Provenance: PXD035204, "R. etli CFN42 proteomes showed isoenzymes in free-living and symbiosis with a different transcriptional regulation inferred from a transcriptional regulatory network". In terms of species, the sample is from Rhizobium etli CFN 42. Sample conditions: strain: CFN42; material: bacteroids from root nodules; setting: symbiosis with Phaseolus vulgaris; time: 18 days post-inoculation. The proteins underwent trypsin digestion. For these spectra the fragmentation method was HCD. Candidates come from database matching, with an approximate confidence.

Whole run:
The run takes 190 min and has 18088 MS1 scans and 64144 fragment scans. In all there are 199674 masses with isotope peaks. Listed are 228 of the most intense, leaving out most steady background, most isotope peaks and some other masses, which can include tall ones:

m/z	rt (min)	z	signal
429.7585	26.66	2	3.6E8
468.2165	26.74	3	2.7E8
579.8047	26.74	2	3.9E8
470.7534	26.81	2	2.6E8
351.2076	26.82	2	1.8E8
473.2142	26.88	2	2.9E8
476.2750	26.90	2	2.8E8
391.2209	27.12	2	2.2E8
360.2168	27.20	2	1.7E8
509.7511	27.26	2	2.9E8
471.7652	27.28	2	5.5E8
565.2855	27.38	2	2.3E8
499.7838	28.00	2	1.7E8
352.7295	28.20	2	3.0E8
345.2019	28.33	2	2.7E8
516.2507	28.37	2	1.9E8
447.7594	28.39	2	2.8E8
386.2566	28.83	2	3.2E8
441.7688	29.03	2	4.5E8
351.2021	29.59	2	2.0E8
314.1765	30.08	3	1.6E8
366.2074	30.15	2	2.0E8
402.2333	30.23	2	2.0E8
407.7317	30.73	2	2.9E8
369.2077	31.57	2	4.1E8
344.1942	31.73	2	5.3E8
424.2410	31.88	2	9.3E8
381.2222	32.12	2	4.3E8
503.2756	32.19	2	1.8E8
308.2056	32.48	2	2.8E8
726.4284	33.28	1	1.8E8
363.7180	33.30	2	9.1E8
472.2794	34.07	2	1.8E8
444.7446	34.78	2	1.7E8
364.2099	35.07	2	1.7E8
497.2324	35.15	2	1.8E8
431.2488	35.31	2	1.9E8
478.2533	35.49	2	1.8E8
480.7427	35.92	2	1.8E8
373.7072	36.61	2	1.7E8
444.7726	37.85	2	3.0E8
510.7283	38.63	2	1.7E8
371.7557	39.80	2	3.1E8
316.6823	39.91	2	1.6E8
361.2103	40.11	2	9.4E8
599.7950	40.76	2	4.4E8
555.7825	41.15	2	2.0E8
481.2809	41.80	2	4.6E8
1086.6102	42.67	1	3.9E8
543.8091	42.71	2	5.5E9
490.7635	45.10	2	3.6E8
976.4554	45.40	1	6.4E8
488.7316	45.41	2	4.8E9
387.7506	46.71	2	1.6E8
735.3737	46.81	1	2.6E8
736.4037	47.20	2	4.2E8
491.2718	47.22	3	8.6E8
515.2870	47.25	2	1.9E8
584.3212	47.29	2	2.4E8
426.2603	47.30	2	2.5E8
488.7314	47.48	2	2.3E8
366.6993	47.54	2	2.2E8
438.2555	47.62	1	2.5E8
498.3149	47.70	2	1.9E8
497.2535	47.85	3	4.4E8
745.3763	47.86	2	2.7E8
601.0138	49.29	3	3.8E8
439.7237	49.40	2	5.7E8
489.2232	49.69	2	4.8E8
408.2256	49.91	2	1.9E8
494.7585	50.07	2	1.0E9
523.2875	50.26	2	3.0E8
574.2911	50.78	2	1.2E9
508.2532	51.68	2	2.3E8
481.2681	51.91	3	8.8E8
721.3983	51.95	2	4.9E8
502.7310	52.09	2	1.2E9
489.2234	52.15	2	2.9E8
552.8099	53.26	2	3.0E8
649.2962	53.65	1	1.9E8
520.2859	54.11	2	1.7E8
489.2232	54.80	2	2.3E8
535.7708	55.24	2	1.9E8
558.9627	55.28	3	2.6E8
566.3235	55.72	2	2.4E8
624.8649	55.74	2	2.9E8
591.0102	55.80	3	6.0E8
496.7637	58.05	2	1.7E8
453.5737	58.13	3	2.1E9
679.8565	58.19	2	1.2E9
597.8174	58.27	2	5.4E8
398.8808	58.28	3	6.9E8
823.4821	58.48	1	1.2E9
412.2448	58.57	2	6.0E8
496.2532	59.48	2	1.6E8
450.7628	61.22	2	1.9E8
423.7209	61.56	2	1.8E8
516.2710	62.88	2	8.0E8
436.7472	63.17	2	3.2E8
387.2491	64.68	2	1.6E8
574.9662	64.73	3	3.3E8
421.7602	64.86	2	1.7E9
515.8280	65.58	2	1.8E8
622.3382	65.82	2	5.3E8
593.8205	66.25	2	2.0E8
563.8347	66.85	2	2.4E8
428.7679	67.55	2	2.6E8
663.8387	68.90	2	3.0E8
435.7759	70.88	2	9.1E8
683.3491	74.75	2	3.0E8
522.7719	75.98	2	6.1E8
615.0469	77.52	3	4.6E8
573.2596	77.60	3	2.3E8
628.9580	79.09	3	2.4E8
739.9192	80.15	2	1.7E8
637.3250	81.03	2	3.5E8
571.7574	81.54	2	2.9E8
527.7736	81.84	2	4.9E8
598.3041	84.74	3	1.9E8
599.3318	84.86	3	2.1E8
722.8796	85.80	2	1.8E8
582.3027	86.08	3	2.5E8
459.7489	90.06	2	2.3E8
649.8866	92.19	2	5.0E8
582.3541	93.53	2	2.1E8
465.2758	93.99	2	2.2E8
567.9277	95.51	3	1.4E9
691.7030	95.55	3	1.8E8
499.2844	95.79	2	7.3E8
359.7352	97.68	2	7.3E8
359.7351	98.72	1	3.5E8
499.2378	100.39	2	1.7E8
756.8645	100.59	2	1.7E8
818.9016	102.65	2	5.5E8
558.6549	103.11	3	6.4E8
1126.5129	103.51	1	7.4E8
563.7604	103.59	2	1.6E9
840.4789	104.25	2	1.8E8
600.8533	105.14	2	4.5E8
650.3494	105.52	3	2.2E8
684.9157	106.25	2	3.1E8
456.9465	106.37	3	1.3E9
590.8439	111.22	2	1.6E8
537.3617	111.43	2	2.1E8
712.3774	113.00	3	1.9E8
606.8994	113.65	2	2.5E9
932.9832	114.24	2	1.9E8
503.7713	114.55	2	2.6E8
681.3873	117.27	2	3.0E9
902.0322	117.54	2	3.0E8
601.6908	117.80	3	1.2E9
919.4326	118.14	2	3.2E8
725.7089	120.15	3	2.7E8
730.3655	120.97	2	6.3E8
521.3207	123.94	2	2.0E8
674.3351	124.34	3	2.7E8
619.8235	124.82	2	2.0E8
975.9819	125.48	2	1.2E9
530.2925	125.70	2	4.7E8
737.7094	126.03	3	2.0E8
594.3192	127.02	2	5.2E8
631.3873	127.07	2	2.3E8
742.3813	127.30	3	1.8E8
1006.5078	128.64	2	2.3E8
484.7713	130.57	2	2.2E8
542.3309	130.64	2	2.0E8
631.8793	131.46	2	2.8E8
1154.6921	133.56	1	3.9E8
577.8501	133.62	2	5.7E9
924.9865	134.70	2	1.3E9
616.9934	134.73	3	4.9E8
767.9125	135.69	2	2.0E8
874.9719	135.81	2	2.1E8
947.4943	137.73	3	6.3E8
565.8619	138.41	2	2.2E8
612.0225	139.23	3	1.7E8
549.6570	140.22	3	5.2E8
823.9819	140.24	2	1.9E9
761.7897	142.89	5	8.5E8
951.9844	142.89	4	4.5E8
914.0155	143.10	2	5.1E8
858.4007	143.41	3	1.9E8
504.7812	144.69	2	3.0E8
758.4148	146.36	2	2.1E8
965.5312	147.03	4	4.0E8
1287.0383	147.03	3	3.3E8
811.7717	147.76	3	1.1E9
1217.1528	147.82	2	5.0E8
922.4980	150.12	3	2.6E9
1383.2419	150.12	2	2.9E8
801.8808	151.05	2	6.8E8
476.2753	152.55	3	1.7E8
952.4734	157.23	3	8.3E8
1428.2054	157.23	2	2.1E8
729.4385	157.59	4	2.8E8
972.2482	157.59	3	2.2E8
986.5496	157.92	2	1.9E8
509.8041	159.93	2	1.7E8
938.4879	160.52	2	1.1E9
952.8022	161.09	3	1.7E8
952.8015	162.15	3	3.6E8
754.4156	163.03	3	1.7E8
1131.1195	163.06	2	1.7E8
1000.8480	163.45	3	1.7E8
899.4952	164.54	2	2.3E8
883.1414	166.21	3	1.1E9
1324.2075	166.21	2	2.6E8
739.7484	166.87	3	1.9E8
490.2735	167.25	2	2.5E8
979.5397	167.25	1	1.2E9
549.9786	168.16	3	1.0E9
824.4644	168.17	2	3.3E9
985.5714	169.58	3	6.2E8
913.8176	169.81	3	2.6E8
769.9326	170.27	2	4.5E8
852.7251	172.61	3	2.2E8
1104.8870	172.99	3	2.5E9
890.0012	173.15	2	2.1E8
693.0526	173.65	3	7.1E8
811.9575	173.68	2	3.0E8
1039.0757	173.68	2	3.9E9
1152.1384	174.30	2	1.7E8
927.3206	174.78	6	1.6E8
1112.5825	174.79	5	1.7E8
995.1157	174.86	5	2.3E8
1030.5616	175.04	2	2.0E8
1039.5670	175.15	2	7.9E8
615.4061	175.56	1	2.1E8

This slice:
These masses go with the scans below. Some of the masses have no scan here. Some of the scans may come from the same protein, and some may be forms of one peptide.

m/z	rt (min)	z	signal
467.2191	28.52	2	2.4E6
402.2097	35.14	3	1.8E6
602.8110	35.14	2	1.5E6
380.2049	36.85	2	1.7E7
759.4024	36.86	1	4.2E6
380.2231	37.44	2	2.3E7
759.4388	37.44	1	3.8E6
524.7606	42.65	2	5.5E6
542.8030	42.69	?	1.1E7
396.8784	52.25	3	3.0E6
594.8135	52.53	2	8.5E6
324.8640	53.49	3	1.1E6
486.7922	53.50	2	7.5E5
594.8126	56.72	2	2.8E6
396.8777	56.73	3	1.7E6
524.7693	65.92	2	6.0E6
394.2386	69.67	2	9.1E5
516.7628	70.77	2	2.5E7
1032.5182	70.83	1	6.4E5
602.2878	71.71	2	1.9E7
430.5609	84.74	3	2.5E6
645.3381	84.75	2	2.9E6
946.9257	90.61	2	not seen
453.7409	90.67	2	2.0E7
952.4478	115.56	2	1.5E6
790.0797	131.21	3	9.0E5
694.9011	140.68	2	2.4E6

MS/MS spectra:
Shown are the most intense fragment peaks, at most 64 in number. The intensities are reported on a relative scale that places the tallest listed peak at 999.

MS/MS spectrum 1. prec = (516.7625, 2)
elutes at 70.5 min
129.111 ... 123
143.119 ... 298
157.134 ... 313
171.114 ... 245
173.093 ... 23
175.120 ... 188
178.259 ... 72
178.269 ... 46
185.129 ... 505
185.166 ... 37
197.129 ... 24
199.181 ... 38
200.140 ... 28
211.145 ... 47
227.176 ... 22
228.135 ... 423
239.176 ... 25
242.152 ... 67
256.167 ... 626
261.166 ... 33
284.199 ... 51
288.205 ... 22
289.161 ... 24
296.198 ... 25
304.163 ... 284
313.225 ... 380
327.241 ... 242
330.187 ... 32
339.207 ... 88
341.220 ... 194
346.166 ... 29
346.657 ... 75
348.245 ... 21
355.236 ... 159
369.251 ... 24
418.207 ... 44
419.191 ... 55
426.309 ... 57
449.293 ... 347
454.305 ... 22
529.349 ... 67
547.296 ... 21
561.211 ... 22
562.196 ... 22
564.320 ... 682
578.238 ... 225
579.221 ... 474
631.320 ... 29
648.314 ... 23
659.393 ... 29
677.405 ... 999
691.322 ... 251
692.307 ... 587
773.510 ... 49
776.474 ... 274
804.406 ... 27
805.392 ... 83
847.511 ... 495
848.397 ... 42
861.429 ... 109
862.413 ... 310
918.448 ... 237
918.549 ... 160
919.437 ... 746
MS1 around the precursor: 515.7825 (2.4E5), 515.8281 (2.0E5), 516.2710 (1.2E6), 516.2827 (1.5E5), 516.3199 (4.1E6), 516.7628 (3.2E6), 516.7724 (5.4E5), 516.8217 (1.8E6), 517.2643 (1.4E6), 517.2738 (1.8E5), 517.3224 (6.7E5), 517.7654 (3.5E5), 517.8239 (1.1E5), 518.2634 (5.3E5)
Interpretation: LAAEMDNLR
Confidence: 98%
Runners-up: none close
Annotation:
* 919.437 = y8
* 256.167 = b3
* 185.129 = b2
* 157.134 = a2
* 175.120 = y1
* 848.397 = y7
* 648.314 = y5
* 288.205 = y2

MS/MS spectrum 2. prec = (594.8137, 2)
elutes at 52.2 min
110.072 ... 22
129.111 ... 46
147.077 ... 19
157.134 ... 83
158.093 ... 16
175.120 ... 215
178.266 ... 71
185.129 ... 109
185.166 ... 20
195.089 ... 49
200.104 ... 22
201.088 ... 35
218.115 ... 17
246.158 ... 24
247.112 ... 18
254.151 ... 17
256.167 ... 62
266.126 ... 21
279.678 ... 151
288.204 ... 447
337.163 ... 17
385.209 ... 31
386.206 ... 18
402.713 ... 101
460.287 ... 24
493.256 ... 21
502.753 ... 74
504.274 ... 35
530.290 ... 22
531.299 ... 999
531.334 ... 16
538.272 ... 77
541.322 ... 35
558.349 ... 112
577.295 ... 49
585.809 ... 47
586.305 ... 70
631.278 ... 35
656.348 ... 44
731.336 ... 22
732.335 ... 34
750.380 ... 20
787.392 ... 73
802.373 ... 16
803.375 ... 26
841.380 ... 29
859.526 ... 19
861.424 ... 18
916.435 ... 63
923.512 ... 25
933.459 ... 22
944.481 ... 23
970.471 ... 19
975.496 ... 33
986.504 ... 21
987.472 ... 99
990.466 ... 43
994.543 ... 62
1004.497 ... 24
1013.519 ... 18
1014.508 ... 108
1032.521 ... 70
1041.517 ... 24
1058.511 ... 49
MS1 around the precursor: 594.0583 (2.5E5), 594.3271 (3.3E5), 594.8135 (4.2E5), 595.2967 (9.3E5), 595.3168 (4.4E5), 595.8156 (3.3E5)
Against scan 1, the neutral mass is about 156.10 Da heavier. Shared peaks include that scan's b2, b3 and y1. Moved by the same mass: that scan's y7 to 1004.497 (y8 here).
Interpretation: LAAEMDNLRR
Confidence: 99%
Runners-up: none close
Annotation:
* 175.120 = y1
* 558.349 = y4
* 185.129 = b2
* 1014.508 = b9
* 402.713 = y6^2+
* 987.472 = y8-17
* 157.134 = a2
* 538.272 = y9^2+
* 502.753 = y8^2+
* 787.392 = y6-17
* 586.305 = precursor-17^2+
* 916.435 = y7-17
* 256.167 = b3
* 1058.511 = y9-17
* 585.809 = precursor-18^2+
* 656.348 = y5-17
* 631.278 = b6
* 541.322 = y4-17
* 385.209 = b4
* 841.380 = b8-17
* 1004.497 = y8
* 933.459 = y7
* 158.093 = y1-17

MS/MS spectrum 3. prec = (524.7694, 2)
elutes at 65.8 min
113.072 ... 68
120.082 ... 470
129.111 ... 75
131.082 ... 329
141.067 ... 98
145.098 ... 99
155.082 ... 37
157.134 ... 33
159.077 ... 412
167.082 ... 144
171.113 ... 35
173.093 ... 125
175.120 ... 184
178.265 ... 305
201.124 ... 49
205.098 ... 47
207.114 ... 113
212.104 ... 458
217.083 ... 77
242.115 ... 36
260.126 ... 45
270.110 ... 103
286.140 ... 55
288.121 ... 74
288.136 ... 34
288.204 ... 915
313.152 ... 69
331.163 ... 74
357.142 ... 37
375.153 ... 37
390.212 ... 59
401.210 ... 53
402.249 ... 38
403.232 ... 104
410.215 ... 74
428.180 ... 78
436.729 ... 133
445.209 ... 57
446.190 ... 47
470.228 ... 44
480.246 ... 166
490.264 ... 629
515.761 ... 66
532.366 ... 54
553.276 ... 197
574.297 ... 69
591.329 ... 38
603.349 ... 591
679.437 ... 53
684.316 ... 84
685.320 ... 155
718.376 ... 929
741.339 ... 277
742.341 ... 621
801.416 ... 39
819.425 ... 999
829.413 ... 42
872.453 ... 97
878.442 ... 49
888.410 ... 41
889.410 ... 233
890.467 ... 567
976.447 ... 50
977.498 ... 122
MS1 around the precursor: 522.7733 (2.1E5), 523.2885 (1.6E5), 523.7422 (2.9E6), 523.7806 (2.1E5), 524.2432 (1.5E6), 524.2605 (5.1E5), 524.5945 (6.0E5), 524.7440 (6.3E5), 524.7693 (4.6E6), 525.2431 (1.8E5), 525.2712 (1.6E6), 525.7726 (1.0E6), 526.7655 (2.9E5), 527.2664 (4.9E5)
Interpretation: ASATDISDLR
Confidence: 99%
Runners-up: none close
Annotation:
* 819.425 = y7
* 718.376 = y6
* 288.204 = y2
* 490.264 = y4
* 603.349 = y5
* 890.467 = y8
* 212.104 = b3-18
* 159.077 = b2
* 131.082 = a2
* 175.120 = y1
* 480.246 = y9-18^2+
* 436.729 = y8-18^2+
* 173.093 = internal AT
* 977.498 = y9
* 403.232 = y3
* 270.110 = internal ATD-18
* 145.098 = internal AT-28
* 141.067 = b2-18
* 872.453 = y8-18
* 428.180 = b5-18
* 217.083 = internal TD
* 331.163 = b4
* 410.215 = y7^2+
* 288.121 = internal ATD
* 313.152 = b4-18
* 515.761 = precursor-18^2+
* 401.210 = y7-18^2+
* 201.124 = internal IS
* 446.190 = b5
* 260.126 = internal SAT
* 801.416 = y7-18
* 375.153 = internal SATD
* 155.082 = internal AT-18
* 242.115 = internal SAT-18
Likely co-fragmented peptide: ASFGMYNTR, 2+, precursor 523.74. Ions: y3 390.212, y4 553.276, y5 684.316, y6 741.339, y7 888.410

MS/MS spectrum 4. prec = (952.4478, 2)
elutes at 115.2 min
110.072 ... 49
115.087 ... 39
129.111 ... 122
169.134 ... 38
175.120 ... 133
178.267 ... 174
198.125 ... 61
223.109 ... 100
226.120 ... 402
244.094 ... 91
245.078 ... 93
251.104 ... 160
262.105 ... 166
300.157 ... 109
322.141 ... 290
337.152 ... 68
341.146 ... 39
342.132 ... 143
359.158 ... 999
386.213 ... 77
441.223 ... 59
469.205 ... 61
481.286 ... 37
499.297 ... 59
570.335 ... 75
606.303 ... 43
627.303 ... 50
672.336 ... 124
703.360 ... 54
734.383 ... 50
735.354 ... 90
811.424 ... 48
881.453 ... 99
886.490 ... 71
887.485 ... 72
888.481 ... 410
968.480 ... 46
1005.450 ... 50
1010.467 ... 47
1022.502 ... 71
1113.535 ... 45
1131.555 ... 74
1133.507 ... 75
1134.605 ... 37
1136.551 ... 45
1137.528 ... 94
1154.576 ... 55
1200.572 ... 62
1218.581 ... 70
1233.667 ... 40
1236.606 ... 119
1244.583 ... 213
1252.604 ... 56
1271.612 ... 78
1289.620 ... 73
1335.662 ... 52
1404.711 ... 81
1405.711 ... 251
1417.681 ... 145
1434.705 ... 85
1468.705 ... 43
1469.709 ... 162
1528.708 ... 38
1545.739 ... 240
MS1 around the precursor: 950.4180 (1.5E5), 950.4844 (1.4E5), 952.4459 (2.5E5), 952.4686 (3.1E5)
Interpretation: LADLPSHFSYSAQQPQD
Confidence: 99%
Runners-up: none close
Annotation:
* 359.158 = y3
* 322.141 = internal YSA
* 1545.739 = b14
* 262.105 = y2
* 1417.681 = b13
* 342.132 = y3-17
* 300.157 = b3
* 881.453 = b8
* 245.078 = y2-17
* 244.094 = y2-18
* 1271.612 = b12-18
* 1131.555 = b10
* 1289.620 = b12
* 1218.581 = b11
* 1200.572 = b11-18
* 469.205 = y4-18
* 734.383 = b7
* 110.072 = Imm-H
* 968.480 = b9
* 1113.535 = b10-18
* 341.146 = y3-18
* 1528.708 = b14-17

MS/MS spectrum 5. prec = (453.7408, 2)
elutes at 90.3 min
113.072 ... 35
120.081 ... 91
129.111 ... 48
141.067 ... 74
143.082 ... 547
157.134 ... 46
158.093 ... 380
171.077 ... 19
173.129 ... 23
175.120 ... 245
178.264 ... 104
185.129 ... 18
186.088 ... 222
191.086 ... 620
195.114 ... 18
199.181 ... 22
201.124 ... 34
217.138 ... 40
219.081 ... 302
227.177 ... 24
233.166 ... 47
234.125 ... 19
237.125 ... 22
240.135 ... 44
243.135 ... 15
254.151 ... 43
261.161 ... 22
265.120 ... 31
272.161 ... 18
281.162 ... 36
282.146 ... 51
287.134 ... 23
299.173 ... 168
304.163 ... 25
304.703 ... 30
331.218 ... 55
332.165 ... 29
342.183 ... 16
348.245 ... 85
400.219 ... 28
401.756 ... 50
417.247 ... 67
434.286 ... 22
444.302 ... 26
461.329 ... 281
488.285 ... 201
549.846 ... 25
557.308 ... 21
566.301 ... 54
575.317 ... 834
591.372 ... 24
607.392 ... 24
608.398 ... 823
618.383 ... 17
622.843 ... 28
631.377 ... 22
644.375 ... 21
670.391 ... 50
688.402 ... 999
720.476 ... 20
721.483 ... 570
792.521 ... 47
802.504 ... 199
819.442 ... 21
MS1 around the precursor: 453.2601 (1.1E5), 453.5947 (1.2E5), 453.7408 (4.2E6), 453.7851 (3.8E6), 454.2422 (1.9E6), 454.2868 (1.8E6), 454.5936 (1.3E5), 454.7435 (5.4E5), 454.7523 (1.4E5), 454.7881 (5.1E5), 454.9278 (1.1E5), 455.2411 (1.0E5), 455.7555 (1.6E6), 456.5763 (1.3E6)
Interpretation: SMLSALER
Confidence: 95%
Runners-up: none close
Annotation:
* 688.402 = y6
* 575.317 = y5
* 191.086 = a2
* 158.093 = y1-17
* 219.081 = b2
* 175.120 = y1
* 488.285 = y4
* 417.247 = y3
* 670.391 = y6-18
* 157.134 = internal AL-28
* 254.151 = internal LSA-18
* 201.124 = internal LS
* 332.165 = b3
* 400.219 = y3-17
* 304.163 = y2
* 173.129 = internal LS-28
* 287.134 = y2-17
* 557.308 = y5-18
* 819.442 = y7
* 272.161 = internal LSA
* 185.129 = internal AL
* 243.135 = internal LE

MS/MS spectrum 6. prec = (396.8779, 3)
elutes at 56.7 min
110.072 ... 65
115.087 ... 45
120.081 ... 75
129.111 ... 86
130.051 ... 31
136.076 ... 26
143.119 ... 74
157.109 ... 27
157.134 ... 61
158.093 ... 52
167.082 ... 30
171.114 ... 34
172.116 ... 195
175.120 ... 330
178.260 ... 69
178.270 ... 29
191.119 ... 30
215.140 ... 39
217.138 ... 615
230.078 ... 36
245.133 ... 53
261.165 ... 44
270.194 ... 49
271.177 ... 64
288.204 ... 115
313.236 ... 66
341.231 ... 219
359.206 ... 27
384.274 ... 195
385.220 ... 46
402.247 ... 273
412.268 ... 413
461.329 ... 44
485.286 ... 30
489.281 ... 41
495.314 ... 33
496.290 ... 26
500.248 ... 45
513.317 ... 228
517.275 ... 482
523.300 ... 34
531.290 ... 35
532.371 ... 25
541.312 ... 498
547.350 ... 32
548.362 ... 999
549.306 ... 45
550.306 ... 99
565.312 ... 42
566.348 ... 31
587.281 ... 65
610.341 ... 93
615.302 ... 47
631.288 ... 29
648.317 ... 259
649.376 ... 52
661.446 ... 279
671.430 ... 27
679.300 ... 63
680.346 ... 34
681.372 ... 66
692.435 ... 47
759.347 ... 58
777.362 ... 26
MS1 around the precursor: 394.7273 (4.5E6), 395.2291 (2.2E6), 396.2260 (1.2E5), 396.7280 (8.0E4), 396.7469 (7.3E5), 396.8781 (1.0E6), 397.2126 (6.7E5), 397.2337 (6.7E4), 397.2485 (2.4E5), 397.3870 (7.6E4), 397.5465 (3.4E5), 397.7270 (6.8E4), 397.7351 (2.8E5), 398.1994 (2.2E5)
Against scan 1, this peptide measures about 156.10 Da heavier. Recurring here: scan 1's y1, y2 and y5. Moved by the same mass: that scan's b2 to 341.231 (b3 here), b3 to 412.268 (b4 here).
Interpretation: RLAAEMDNLR
Confidence: 99%
Runners-up: none close
Annotation:
* 541.312 = b5
* 517.275 = y4
* 412.268 = b4
* 175.120 = y1
* 402.247 = y3
* 648.317 = y5
* 513.317 = a5
* 341.231 = b3
* 384.274 = a4
* 288.204 = y2
* 313.236 = a3
* 271.177 = y2-17
* 759.347 = y6-18
* 158.093 = y1-17
* 270.194 = b2
* 385.220 = y3-17
* 500.248 = y4-17
* 230.078 = internal DN
* 523.300 = b5-18
* 631.288 = y5-17
* 157.109 = y1-18
* 777.362 = y6

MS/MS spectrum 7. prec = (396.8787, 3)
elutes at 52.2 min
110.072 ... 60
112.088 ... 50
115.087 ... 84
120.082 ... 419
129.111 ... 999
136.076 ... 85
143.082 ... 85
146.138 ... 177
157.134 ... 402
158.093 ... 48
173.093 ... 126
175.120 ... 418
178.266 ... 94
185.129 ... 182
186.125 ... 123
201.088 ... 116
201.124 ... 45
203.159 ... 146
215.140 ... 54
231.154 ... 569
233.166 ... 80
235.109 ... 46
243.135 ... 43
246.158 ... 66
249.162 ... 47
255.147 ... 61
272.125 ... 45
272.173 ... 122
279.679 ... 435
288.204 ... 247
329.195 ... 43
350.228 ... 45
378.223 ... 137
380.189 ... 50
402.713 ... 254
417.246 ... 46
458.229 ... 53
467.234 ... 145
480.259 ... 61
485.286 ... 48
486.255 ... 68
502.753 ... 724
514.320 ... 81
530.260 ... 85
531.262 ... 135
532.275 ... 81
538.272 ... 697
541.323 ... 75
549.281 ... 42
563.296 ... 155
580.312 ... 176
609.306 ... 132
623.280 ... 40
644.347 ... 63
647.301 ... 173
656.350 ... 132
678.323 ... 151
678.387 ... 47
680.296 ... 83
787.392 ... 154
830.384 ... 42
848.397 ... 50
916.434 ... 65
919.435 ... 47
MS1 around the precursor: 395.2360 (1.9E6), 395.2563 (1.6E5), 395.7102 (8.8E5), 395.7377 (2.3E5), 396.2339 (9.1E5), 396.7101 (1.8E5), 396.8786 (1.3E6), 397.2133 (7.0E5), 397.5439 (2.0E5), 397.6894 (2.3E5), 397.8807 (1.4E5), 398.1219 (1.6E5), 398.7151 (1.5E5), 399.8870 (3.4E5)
Same neutral mass as scan 2, in a different charge state and at about the same time. The peaks in common include scan 2's b2, y1, y6^2+, y8^2+ and y9^2+.
Interpretation: LAAEMDNLRR
Confidence: 99%
Runners-up: none close
Annotation:
* 502.753 = y8^2+
* 538.272 = y9^2+
* 279.679 = y4^2+
* 175.120 = y1
* 157.134 = a2
* 402.713 = y6^2+
* 185.129 = b2
* 787.392 = y6-17
* 467.234 = y7^2+
* 656.350 = y5-17
* 541.323 = y4-17
* 916.434 = y7-17
* 458.229 = y7-18^2+
* 112.088 = Imm-R-17
* 158.093 = y1-17
* 272.125 = internal AAE

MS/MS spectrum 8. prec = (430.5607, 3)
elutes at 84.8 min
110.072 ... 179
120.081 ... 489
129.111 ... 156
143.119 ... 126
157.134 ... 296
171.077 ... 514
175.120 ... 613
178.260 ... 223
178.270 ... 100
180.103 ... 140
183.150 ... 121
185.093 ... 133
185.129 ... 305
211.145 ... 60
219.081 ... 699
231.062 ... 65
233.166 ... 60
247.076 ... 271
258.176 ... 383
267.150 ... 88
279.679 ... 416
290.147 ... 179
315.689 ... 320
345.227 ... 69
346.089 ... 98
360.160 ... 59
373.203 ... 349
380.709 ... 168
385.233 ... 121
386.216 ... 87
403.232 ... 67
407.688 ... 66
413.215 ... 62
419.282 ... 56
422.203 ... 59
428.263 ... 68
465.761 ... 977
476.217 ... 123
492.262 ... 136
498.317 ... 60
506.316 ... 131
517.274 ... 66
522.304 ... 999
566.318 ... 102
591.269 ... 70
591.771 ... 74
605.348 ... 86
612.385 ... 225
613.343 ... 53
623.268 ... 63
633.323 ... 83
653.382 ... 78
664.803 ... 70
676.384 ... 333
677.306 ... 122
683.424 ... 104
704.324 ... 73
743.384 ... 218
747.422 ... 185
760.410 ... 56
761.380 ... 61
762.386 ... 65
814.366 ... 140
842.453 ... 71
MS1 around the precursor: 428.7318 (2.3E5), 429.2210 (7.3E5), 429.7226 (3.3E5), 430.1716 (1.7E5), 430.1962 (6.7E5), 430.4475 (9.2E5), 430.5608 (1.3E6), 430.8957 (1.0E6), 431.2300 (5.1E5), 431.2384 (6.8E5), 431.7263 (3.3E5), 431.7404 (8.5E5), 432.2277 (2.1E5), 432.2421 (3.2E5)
Interpretation: DMLAVSDNLRR
Confidence: 99%
Runners-up: none close
Annotation:
* 522.304 = y9^2+
* 465.761 = y8^2+
* 219.081 = a2
* 175.120 = y1
* 279.679 = y4^2+
* 247.076 = b2
* 743.384 = y6-17
* 380.709 = y6^2+
* 842.453 = y7-17
* 360.160 = b3
* 760.410 = y6

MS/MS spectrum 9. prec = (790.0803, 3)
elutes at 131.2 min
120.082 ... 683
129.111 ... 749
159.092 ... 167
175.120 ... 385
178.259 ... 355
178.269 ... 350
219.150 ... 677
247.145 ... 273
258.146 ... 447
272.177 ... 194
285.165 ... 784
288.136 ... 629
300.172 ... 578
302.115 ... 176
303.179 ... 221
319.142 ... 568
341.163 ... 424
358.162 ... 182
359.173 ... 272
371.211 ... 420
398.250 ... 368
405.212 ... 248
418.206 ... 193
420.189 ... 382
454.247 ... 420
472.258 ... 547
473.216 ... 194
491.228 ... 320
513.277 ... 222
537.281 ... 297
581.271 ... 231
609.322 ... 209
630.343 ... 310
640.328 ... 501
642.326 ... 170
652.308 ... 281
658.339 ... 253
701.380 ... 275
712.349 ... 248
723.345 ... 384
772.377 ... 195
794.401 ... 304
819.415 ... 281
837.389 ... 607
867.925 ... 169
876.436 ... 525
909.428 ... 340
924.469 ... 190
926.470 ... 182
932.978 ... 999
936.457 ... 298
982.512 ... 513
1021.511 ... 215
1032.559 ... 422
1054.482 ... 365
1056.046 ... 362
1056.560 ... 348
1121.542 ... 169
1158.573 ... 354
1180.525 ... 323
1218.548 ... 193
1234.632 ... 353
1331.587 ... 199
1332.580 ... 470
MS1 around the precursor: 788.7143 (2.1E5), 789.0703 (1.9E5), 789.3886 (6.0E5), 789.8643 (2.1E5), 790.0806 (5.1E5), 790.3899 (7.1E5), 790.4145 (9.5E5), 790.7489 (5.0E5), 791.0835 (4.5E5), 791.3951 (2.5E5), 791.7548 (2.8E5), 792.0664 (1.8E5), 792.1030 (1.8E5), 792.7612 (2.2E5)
Interpretation: SGIFVLNTLGAHHQAVADAFSGR
Confidence: 99%
Runners-up: none close
Annotation:
* 932.978 = y18^2+
* 120.082 = Imm-F
* 876.436 = y17^2+
* 982.512 = y19^2+
* 258.146 = b3
* 175.120 = y1
* 723.345 = y7
* 1056.046 = y20^2+
* 1158.573 = y11
* 537.281 = y5
* 652.308 = y6
* 819.415 = y16^2+
* 405.212 = b4
* 712.349 = y14^2+
* 1021.511 = y10
* 924.469 = y18-17^2+
* 867.925 = y17-17^2+

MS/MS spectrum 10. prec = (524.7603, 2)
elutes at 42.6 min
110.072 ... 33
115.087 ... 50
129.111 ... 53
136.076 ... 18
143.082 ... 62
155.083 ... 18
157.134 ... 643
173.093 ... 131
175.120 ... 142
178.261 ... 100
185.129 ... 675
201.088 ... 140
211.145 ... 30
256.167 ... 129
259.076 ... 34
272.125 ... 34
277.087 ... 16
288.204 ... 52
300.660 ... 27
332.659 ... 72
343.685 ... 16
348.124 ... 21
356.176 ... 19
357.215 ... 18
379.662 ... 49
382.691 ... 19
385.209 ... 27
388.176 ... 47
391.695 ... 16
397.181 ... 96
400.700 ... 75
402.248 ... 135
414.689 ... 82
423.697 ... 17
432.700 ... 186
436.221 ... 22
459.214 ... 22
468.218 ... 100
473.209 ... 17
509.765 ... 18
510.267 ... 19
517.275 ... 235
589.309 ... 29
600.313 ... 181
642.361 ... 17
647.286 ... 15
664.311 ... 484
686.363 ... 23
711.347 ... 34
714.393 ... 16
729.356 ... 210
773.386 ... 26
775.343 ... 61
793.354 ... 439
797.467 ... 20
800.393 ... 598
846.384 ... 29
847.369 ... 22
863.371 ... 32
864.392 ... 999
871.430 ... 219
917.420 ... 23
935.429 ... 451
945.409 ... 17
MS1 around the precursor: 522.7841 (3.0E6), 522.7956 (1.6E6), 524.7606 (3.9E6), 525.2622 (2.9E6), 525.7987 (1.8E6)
Compared with scan 1, the neutral mass is about 16.00 Da heavier. Recurring here: scan 1's b2, b3, y1 and y2. Moved by the same mass: scan 1's y5 to 664.311, y7 to 864.392, y8 to 935.429.
Interpretation: LAAEM(ox)DNLR
Confidence: 99%
Runners-up: none close
Annotation:
* 864.392 = y7
* 185.129 = b2
* 157.134 = a2
* 800.393 = y7-64
* 664.311 = y5
* 935.429 = y8
* 793.354 = y6
* 517.275 = y4
* 871.430 = y8-64
* 729.356 = y6-64
* 432.700 = y7^2+
* 600.313 = y5-64
* 175.120 = y1
* 201.088 = internal AE
* 402.248 = y3
* 173.093 = internal AE-28
* 256.167 = b3
* 468.218 = y8^2+
* 397.181 = y6^2+
* 400.700 = y7-64^2+
* 332.659 = y5^2+
* 143.082 = internal AA
* 775.343 = y6-18
* 288.204 = y2
* 115.087 = internal AA-28
* 388.176 = y6-18^2+
* 259.076 = internal EM(ox)-18
* 272.125 = internal AAE
* 846.384 = y7-18
* 300.660 = y5-64^2+
* 385.209 = b4
* 917.420 = y8-18
* 436.221 = y8-64^2+
* 847.369 = y7-17
* 459.214 = y8-18^2+
* 348.124 = internal AEM(ox)
* 357.215 = a4
* 423.697 = y7-18^2+
* 277.087 = internal EM(ox)
* 647.286 = y5-17

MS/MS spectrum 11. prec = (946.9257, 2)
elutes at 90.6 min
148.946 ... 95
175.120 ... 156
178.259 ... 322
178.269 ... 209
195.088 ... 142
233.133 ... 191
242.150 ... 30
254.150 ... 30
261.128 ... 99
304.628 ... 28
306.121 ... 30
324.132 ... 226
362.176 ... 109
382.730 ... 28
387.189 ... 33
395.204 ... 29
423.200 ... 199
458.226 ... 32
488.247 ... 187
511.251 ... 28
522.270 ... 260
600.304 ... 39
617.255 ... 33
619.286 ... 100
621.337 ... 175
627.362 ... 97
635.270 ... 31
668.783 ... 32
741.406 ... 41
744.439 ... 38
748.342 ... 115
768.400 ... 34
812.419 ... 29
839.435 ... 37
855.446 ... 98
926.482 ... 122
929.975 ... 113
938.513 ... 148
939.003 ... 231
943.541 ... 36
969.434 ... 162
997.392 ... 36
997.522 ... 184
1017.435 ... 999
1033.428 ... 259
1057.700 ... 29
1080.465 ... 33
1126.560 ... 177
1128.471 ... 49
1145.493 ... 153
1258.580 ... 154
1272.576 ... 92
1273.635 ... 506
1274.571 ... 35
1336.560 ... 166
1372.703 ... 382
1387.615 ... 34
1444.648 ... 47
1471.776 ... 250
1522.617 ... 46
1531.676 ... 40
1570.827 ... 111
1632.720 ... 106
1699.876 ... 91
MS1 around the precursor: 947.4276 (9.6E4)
Interpretation: M(ox)ITSGELQPGDEMPSER
Confidence: 99%
Runners-up: none close
Annotation:
* 1017.435 = y9
* 233.133 = a2
* 488.247 = y4
* 175.120 = y1
* 1258.580 = y11
* 362.176 = b3
* 1632.720 = y15
* 619.286 = y5
* 261.128 = b2
* 1444.648 = y13
* 1531.676 = y14
* 1274.571 = b12
* 1387.615 = y12
* 387.189 = internal SGEL
* 617.255 = b6-18
* 635.270 = b6
* 812.419 = b8-64
Likely co-fragmented peptide: GHEVVVFEAANNPGGQIR, 2+, precursor 947.49. Ions: b2 195.088, b3 324.132, b4 423.200, b5 522.270, b6 621.337, y6 627.362, y7 741.406, y8 855.446, y9 926.482, y10 997.522, y11 1126.560, y12 1273.635, y13 1372.703, y14 1471.776, y16 1699.876

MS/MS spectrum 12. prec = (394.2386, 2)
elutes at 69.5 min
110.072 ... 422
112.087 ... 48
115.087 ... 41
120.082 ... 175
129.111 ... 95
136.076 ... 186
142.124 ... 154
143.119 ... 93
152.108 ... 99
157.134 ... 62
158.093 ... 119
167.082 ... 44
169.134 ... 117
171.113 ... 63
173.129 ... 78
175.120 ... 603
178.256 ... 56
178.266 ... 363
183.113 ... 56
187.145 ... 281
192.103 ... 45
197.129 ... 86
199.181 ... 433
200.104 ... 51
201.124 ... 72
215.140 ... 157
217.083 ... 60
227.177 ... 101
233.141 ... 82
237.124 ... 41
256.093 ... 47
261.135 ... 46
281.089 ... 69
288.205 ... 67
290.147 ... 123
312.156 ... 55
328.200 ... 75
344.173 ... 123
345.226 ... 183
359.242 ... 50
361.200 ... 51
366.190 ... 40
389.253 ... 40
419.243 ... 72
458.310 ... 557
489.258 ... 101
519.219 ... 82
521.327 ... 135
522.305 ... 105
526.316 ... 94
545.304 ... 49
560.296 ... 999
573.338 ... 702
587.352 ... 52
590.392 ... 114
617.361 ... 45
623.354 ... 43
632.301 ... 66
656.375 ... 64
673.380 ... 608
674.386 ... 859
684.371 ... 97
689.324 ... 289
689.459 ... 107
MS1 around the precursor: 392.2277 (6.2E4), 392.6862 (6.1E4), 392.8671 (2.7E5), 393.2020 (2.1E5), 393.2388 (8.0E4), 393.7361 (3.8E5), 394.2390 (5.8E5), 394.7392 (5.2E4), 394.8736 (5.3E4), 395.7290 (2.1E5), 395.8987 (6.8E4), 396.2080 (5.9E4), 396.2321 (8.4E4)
Interpretation: LTDLGIR
Confidence: 99%
Runners-up: none close
Annotation:
* 674.386 = y6
* 573.338 = y5
* 175.120 = y1
* 458.310 = y4
* 187.145 = a2
* 345.226 = y3
* 215.140 = b2
* 158.093 = y1-17
* 197.129 = b2-18
* 328.200 = y3-17
* 288.205 = y2
* 656.375 = y6-18
* 312.156 = b3-18
* 112.087 = Imm-R-17

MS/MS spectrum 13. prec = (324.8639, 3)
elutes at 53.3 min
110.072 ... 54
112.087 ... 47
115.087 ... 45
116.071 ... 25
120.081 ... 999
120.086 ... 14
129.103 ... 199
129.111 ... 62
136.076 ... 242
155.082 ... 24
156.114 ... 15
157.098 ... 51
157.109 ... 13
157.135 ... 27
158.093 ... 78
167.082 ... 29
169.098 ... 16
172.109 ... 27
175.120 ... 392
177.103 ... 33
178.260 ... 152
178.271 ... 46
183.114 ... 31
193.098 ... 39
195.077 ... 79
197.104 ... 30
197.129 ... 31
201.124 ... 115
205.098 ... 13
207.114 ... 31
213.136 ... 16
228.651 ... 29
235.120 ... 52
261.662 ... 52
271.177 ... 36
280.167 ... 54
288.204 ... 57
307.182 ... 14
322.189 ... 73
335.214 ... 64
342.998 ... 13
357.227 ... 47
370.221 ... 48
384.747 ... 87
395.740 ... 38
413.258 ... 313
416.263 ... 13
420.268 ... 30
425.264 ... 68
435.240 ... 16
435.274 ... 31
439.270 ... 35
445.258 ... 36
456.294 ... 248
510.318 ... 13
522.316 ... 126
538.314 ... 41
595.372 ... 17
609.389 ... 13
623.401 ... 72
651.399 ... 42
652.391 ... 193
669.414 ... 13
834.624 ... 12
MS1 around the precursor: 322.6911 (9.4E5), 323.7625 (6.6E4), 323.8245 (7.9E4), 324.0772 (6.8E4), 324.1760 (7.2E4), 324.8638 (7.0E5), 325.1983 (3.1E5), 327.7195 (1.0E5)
Interpretation: FGVGRPAIR
Confidence: 99%
Runners-up: none close
Annotation:
* 120.081 = Imm-F
* 175.120 = y1
* 413.258 = y8^2+
* 456.294 = y4
* 129.103 = internal GV-28
* 652.391 = y6-17
* 384.747 = y7^2+
* 158.093 = y1-17
* 335.214 = y6^2+
* 288.204 = y2
* 157.098 = internal GV
* 370.221 = internal GVGR
* 112.087 = Imm-R-17
* 271.177 = y2-17
* 439.270 = y4-17
* 177.103 = a2
* 228.651 = y4^2+
* 595.372 = y5-17
* 169.098 = internal PA
* 157.109 = y1-18
* 205.098 = b2
* 669.414 = y6

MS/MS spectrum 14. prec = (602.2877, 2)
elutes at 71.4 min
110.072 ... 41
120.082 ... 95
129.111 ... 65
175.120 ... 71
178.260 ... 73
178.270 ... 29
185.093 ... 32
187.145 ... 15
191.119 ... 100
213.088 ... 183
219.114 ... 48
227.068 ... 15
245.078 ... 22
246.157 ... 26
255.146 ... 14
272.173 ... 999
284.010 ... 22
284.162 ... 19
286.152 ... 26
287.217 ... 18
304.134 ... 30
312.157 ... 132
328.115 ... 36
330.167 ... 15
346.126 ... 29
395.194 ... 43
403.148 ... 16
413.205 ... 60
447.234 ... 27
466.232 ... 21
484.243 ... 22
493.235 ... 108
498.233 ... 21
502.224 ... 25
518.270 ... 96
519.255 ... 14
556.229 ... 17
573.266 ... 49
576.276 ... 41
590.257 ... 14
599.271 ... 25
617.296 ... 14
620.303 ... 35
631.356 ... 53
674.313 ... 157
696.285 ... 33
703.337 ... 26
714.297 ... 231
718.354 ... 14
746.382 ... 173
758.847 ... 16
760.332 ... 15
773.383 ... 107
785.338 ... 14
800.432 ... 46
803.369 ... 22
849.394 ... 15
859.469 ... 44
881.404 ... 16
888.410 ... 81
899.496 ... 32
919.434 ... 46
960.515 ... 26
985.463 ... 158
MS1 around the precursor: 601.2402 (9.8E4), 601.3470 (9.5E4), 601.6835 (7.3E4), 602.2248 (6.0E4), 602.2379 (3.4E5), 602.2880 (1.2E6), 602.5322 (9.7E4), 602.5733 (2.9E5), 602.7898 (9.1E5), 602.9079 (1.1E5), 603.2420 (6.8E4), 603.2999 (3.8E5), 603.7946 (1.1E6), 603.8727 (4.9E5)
Interpretation: FAPDVTADDPR
Confidence: 99%
Runners-up: none close
Annotation:
* 272.173 = y2
* 213.088 = internal PD
* 985.463 = y9
* 674.313 = y6
* 312.157 = internal PDV
* 493.235 = y9^2+
* 773.383 = y7
* 191.119 = a2
* 120.082 = Imm-F
* 888.410 = y8
* 175.120 = y1
* 413.205 = internal PDVT
* 573.266 = y5
* 219.114 = b2
* 328.115 = internal DDP
* 185.093 = internal PD-28
* 599.271 = internal PDVTAD
* 502.224 = y4
* 484.243 = internal PDVTA
* 403.148 = internal TADD
* 255.146 = y2-17

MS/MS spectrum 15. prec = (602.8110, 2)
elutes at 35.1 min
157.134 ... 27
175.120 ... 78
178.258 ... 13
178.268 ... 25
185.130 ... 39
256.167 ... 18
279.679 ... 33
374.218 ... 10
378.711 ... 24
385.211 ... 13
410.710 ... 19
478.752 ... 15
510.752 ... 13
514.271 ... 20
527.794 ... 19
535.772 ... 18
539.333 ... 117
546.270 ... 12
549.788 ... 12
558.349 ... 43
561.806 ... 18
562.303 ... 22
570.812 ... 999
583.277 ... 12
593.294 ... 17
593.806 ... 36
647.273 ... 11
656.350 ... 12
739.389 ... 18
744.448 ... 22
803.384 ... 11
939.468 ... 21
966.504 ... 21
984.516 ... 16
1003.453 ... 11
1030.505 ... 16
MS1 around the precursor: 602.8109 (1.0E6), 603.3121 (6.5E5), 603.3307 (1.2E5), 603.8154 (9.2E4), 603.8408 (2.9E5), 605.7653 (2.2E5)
Compared with scan 7, this peptide measures about 15.99 Da heavier. Recurring here: that scan's b2 and y1. Shifted by that mass, divided by the ion's charge: that scan's y6^2+ to 410.710, y8^2+ to 510.752, y9^2+ to 546.270.
Interpretation: LAAEM(ox)DNLRR
Confidence: 99%
Runners-up: none close
Annotation:
* 570.812 = precursor-64^2+
* 175.120 = y1
* 558.349 = y4
* 185.130 = b2
* 593.806 = precursor-18^2+
* 157.134 = a2
* 378.711 = y6-64^2+
* 966.504 = b9-64
* 514.271 = y9-64^2+
* 410.710 = y6^2+
* 256.167 = b3
* 1030.505 = b9
* 478.752 = y8-64^2+
* 385.211 = b4
* 510.752 = y8^2+
* 656.350 = y5-17
* 583.277 = b6-64
* 546.270 = y9^2+
* 647.273 = b6
* 803.384 = y6-17

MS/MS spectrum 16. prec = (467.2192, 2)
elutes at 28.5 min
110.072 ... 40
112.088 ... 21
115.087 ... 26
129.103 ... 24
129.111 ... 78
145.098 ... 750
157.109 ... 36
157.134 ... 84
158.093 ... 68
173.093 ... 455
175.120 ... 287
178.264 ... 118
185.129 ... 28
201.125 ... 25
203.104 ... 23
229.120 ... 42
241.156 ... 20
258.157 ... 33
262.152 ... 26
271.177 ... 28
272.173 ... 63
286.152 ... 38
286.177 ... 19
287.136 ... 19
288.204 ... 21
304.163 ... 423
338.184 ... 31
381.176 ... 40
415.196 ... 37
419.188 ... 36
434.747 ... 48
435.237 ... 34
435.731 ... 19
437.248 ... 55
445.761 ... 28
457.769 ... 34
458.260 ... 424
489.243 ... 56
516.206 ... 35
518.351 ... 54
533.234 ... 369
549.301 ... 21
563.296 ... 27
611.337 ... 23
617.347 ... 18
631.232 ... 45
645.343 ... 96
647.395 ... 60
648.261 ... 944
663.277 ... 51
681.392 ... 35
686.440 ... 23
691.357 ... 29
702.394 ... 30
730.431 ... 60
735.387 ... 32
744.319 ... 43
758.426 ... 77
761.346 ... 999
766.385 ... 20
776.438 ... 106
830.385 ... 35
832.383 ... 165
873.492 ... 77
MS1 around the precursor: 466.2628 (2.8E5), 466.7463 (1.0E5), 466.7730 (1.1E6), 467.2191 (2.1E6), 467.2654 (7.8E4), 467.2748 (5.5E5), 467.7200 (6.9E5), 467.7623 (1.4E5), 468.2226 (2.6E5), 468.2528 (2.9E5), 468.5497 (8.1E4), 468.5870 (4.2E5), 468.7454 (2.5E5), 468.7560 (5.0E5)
Interpretation: TAIDNDER
Confidence: 99%
Runners-up: none close
Annotation:
* 761.346 = y6
* 648.261 = y5
* 145.098 = a2
* 173.093 = b2
* 304.163 = y2
* 533.234 = y4
* 175.120 = y1
* 832.383 = y7
* 157.134 = internal AI-28
* 158.093 = y1-17
* 631.232 = y5-17
* 744.319 = y6-17
* 229.120 = internal ID
* 381.176 = y6^2+
* 286.152 = y2-18
* 157.109 = y1-18
* 419.188 = y3
* 516.206 = y4-17
* 185.129 = internal AI
* 201.125 = internal ID-28
* 112.088 = Imm-R-17
* 287.136 = y2-17
* 286.177 = b3

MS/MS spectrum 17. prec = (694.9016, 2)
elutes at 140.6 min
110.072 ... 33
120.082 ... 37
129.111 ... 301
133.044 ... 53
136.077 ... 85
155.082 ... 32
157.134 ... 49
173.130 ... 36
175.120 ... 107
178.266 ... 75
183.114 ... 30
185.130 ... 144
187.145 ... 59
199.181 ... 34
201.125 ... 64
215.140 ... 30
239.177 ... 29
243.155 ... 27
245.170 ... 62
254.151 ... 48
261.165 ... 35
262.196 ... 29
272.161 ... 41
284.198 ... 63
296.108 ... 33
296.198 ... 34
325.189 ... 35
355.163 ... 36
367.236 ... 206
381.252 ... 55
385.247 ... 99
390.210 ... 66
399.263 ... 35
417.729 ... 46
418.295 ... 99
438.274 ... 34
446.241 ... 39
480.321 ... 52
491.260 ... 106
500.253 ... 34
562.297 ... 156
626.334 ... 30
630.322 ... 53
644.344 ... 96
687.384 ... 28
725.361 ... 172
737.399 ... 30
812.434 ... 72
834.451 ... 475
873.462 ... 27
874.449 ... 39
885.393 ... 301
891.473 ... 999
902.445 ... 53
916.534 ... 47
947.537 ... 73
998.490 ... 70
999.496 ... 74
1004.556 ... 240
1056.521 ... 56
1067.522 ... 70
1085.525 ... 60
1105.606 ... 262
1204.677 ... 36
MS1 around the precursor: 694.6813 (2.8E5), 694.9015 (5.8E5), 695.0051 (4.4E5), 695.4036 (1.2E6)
Interpretation: LAVTIGPGSFTGIR
Confidence: 99%
Runners-up: none close
Annotation:
* 891.473 = y9
* 834.451 = y8
* 1105.606 = y11
* 1004.556 = y10
* 367.236 = b4-18
* 185.130 = b2
* 175.120 = y1
* 385.247 = b4
* 201.125 = internal VT
* 284.198 = b3
* 187.145 = internal TI-28
* 480.321 = b5-18
* 157.134 = a2
* 254.151 = internal AVT-18
* 417.729 = y8^2+
* 272.161 = internal AVT
* 446.241 = y9^2+
* 874.449 = y9-17
* 120.082 = Imm-F
* 1204.677 = y12
* 173.130 = internal VT-28
* 325.189 = internal IGPG
* 155.082 = internal GP
* 215.140 = internal TI
* 737.399 = y7
* 183.114 = internal VT-18
* 873.462 = y9-18
Likely co-fragmented peptide: FPNLTAPAADSIC(cam)YATTNR, 3+, precursor 695.00. Ions: y3 390.210, y4 491.260, y5 562.297, b6 644.344, y6 725.361, b8 812.434, y7 885.393, b11 1085.525

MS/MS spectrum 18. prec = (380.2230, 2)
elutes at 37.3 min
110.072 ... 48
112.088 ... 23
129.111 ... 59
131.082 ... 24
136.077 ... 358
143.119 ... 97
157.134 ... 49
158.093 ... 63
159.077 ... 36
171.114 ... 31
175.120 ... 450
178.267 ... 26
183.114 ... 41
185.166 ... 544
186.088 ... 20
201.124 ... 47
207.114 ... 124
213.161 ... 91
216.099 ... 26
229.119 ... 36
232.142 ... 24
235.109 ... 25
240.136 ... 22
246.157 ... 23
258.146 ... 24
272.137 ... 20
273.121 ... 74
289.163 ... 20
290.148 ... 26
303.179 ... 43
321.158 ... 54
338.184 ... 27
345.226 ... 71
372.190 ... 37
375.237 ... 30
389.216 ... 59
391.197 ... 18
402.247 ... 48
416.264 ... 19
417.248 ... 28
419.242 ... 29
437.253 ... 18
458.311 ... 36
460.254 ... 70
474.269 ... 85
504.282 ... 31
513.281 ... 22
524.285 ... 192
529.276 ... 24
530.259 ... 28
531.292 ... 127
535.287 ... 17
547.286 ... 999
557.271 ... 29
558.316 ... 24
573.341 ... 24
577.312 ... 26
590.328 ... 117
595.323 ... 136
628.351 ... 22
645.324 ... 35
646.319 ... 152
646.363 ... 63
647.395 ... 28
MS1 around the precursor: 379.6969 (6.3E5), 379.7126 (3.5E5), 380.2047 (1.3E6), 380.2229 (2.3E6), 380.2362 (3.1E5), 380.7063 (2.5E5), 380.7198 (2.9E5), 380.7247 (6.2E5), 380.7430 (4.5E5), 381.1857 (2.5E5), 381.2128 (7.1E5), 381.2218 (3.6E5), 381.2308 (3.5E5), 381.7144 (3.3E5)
Interpretation: LVSAVDR
Confidence: 99%
Runners-up: none close
Annotation:
* 547.286 = y5
* 185.166 = a2
* 175.120 = y1
* 143.119 = internal AV-28
* 213.161 = b2
* 273.121 = y2-17
* 460.254 = y4
* 158.093 = y1-17
* 389.216 = y3
* 372.190 = y3-17
* 159.077 = internal SA
* 171.114 = internal AV
* 530.259 = y5-17
* 290.148 = y2
* 258.146 = internal VSA
* 529.276 = y5-18
* 131.082 = internal SA-28
* 112.088 = Imm-R-17
* 240.136 = internal VSA-18
* 272.137 = y2-18

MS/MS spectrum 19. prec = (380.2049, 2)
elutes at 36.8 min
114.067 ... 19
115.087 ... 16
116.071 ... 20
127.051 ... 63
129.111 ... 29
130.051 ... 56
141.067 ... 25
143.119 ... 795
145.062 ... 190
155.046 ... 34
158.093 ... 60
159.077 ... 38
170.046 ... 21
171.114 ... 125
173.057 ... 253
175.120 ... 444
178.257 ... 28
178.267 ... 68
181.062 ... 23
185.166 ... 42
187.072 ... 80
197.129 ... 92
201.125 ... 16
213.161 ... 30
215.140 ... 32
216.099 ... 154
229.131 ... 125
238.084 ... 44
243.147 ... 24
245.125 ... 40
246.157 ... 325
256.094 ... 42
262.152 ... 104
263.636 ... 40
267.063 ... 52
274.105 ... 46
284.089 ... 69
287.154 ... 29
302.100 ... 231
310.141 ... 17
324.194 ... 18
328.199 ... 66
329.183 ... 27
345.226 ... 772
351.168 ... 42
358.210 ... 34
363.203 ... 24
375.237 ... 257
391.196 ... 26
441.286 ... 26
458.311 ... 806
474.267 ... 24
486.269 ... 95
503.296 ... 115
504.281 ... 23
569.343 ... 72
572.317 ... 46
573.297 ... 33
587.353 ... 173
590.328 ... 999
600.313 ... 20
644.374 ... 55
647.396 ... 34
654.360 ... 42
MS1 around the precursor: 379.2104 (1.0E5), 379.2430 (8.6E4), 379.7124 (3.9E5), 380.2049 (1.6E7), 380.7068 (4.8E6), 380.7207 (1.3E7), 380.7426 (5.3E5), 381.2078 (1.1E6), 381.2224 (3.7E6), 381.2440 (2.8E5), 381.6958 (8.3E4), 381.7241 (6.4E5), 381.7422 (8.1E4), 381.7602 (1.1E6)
Interpretation: DGEIVAR
Confidence: 99%
Runners-up: none close
Annotation:
* 458.311 = y4
* 143.119 = internal VA-28
* 345.226 = y3
* 175.120 = y1
* 246.157 = y2
* 173.057 = b2
* 302.100 = b3
* 145.062 = a2
* 587.353 = y5
* 229.131 = y2-17
* 171.114 = internal VA
* 187.072 = internal GE
* 569.343 = y5-18
* 284.089 = b3-18
* 328.199 = y3-17
* 158.093 = y1-17
* 644.374 = y6
* 274.105 = a3
* 185.166 = internal IV-28
* 159.077 = internal GE-28
* 155.046 = b2-18
* 213.161 = internal IV
* 441.286 = y4-17

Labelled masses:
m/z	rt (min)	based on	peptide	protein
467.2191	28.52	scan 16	TAIDNDER	Probable 4-hydroxyphenylacetate 3-monooxygenase small chain protein (Q2K7Y8)
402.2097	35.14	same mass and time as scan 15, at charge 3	LAAEM(ox)DNLRR	grpE
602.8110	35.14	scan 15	LAAEM(ox)DNLRR	grpE
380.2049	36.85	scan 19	DGEIVAR	btuE
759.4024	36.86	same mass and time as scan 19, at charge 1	DGEIVAR	btuE
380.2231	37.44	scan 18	LVSAVDR	btuE
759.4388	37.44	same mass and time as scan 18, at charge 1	LVSAVDR	btuE
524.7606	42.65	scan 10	LAAEM(ox)DNLR	grpE
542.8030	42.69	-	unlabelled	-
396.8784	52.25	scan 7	LAAEMDNLRR	grpE
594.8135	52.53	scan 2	LAAEMDNLRR	grpE
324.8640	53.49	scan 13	FGVGRPAIR	Probable transcriptional regulator protein, GntR family (Q2JZP9)
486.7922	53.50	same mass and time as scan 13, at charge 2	FGVGRPAIR	Probable transcriptional regulator protein, GntR family (Q2JZP9)
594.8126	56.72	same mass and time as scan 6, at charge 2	RLAAEMDNLR	grpE
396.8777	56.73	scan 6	RLAAEMDNLR	grpE
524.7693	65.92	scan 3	ASATDISDLR	Probable transcriptional regulator protein, GntR family (Q2JZP9)
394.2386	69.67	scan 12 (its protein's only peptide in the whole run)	LTDLGIR	Probable amino acid ABC transporter, permease protein (Q2JYN5) (rests on one peptide)
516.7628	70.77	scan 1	LAAEMDNLR	grpE
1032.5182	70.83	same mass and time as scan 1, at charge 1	LAAEMDNLR	grpE
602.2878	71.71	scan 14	FAPDVTADDPR	btuE
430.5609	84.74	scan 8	DMLAVSDNLRR	grpE
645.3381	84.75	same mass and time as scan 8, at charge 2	DMLAVSDNLRR	grpE
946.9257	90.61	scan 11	M(ox)ITSGELQPGDEMPSER	Probable transcriptional regulator protein, GntR family (Q2JZP9)
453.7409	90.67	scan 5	SMLSALER	grpE
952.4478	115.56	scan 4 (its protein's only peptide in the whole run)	LADLPSHFSYSAQQPQD	dTDP-4-dehydrorhamnose 3,5-epimerase (Q2KA18) (rests on one peptide)
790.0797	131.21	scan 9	SGIFVLNTLGAHHQAVADAFSGR	Probable 4-hydroxyphenylacetate 3-monooxygenase small chain protein (Q2K7Y8)
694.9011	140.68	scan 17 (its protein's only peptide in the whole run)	LAVTIGPGSFTGIR	Probable O-sialoglycoprotein endopeptidase protein (Q2KD84) (rests on one peptide)

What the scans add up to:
- Scans 1, 2, 5, 6, 7, 8, 10 and 15: 5 peptides of Protein GrpE (grpE, Q2KD99). These scans cover residues 57-67, 87-97 and 127-134 of its 211 residues.
- Scans 3, 11 and 13: 3 peptides of Probable transcriptional regulator protein, GntR family (RHE_PF00043, Q2JZP9). These scans cover residues 24-40, 46-54 and 125-134 of its 234 residues.
- Scans 9 and 16: 2 peptides of Probable 4-hydroxyphenylacetate 3-monooxygenase small chain protein (RHE_CH02268, Q2K7Y8). These scans cover residues 98-128 of its 193 residues.
- Scans 14, 18 and 19: 3 peptides of Glutathione peroxidase (btuE, Q2K9T7). These scans cover residues 153-177 of its 182 residues.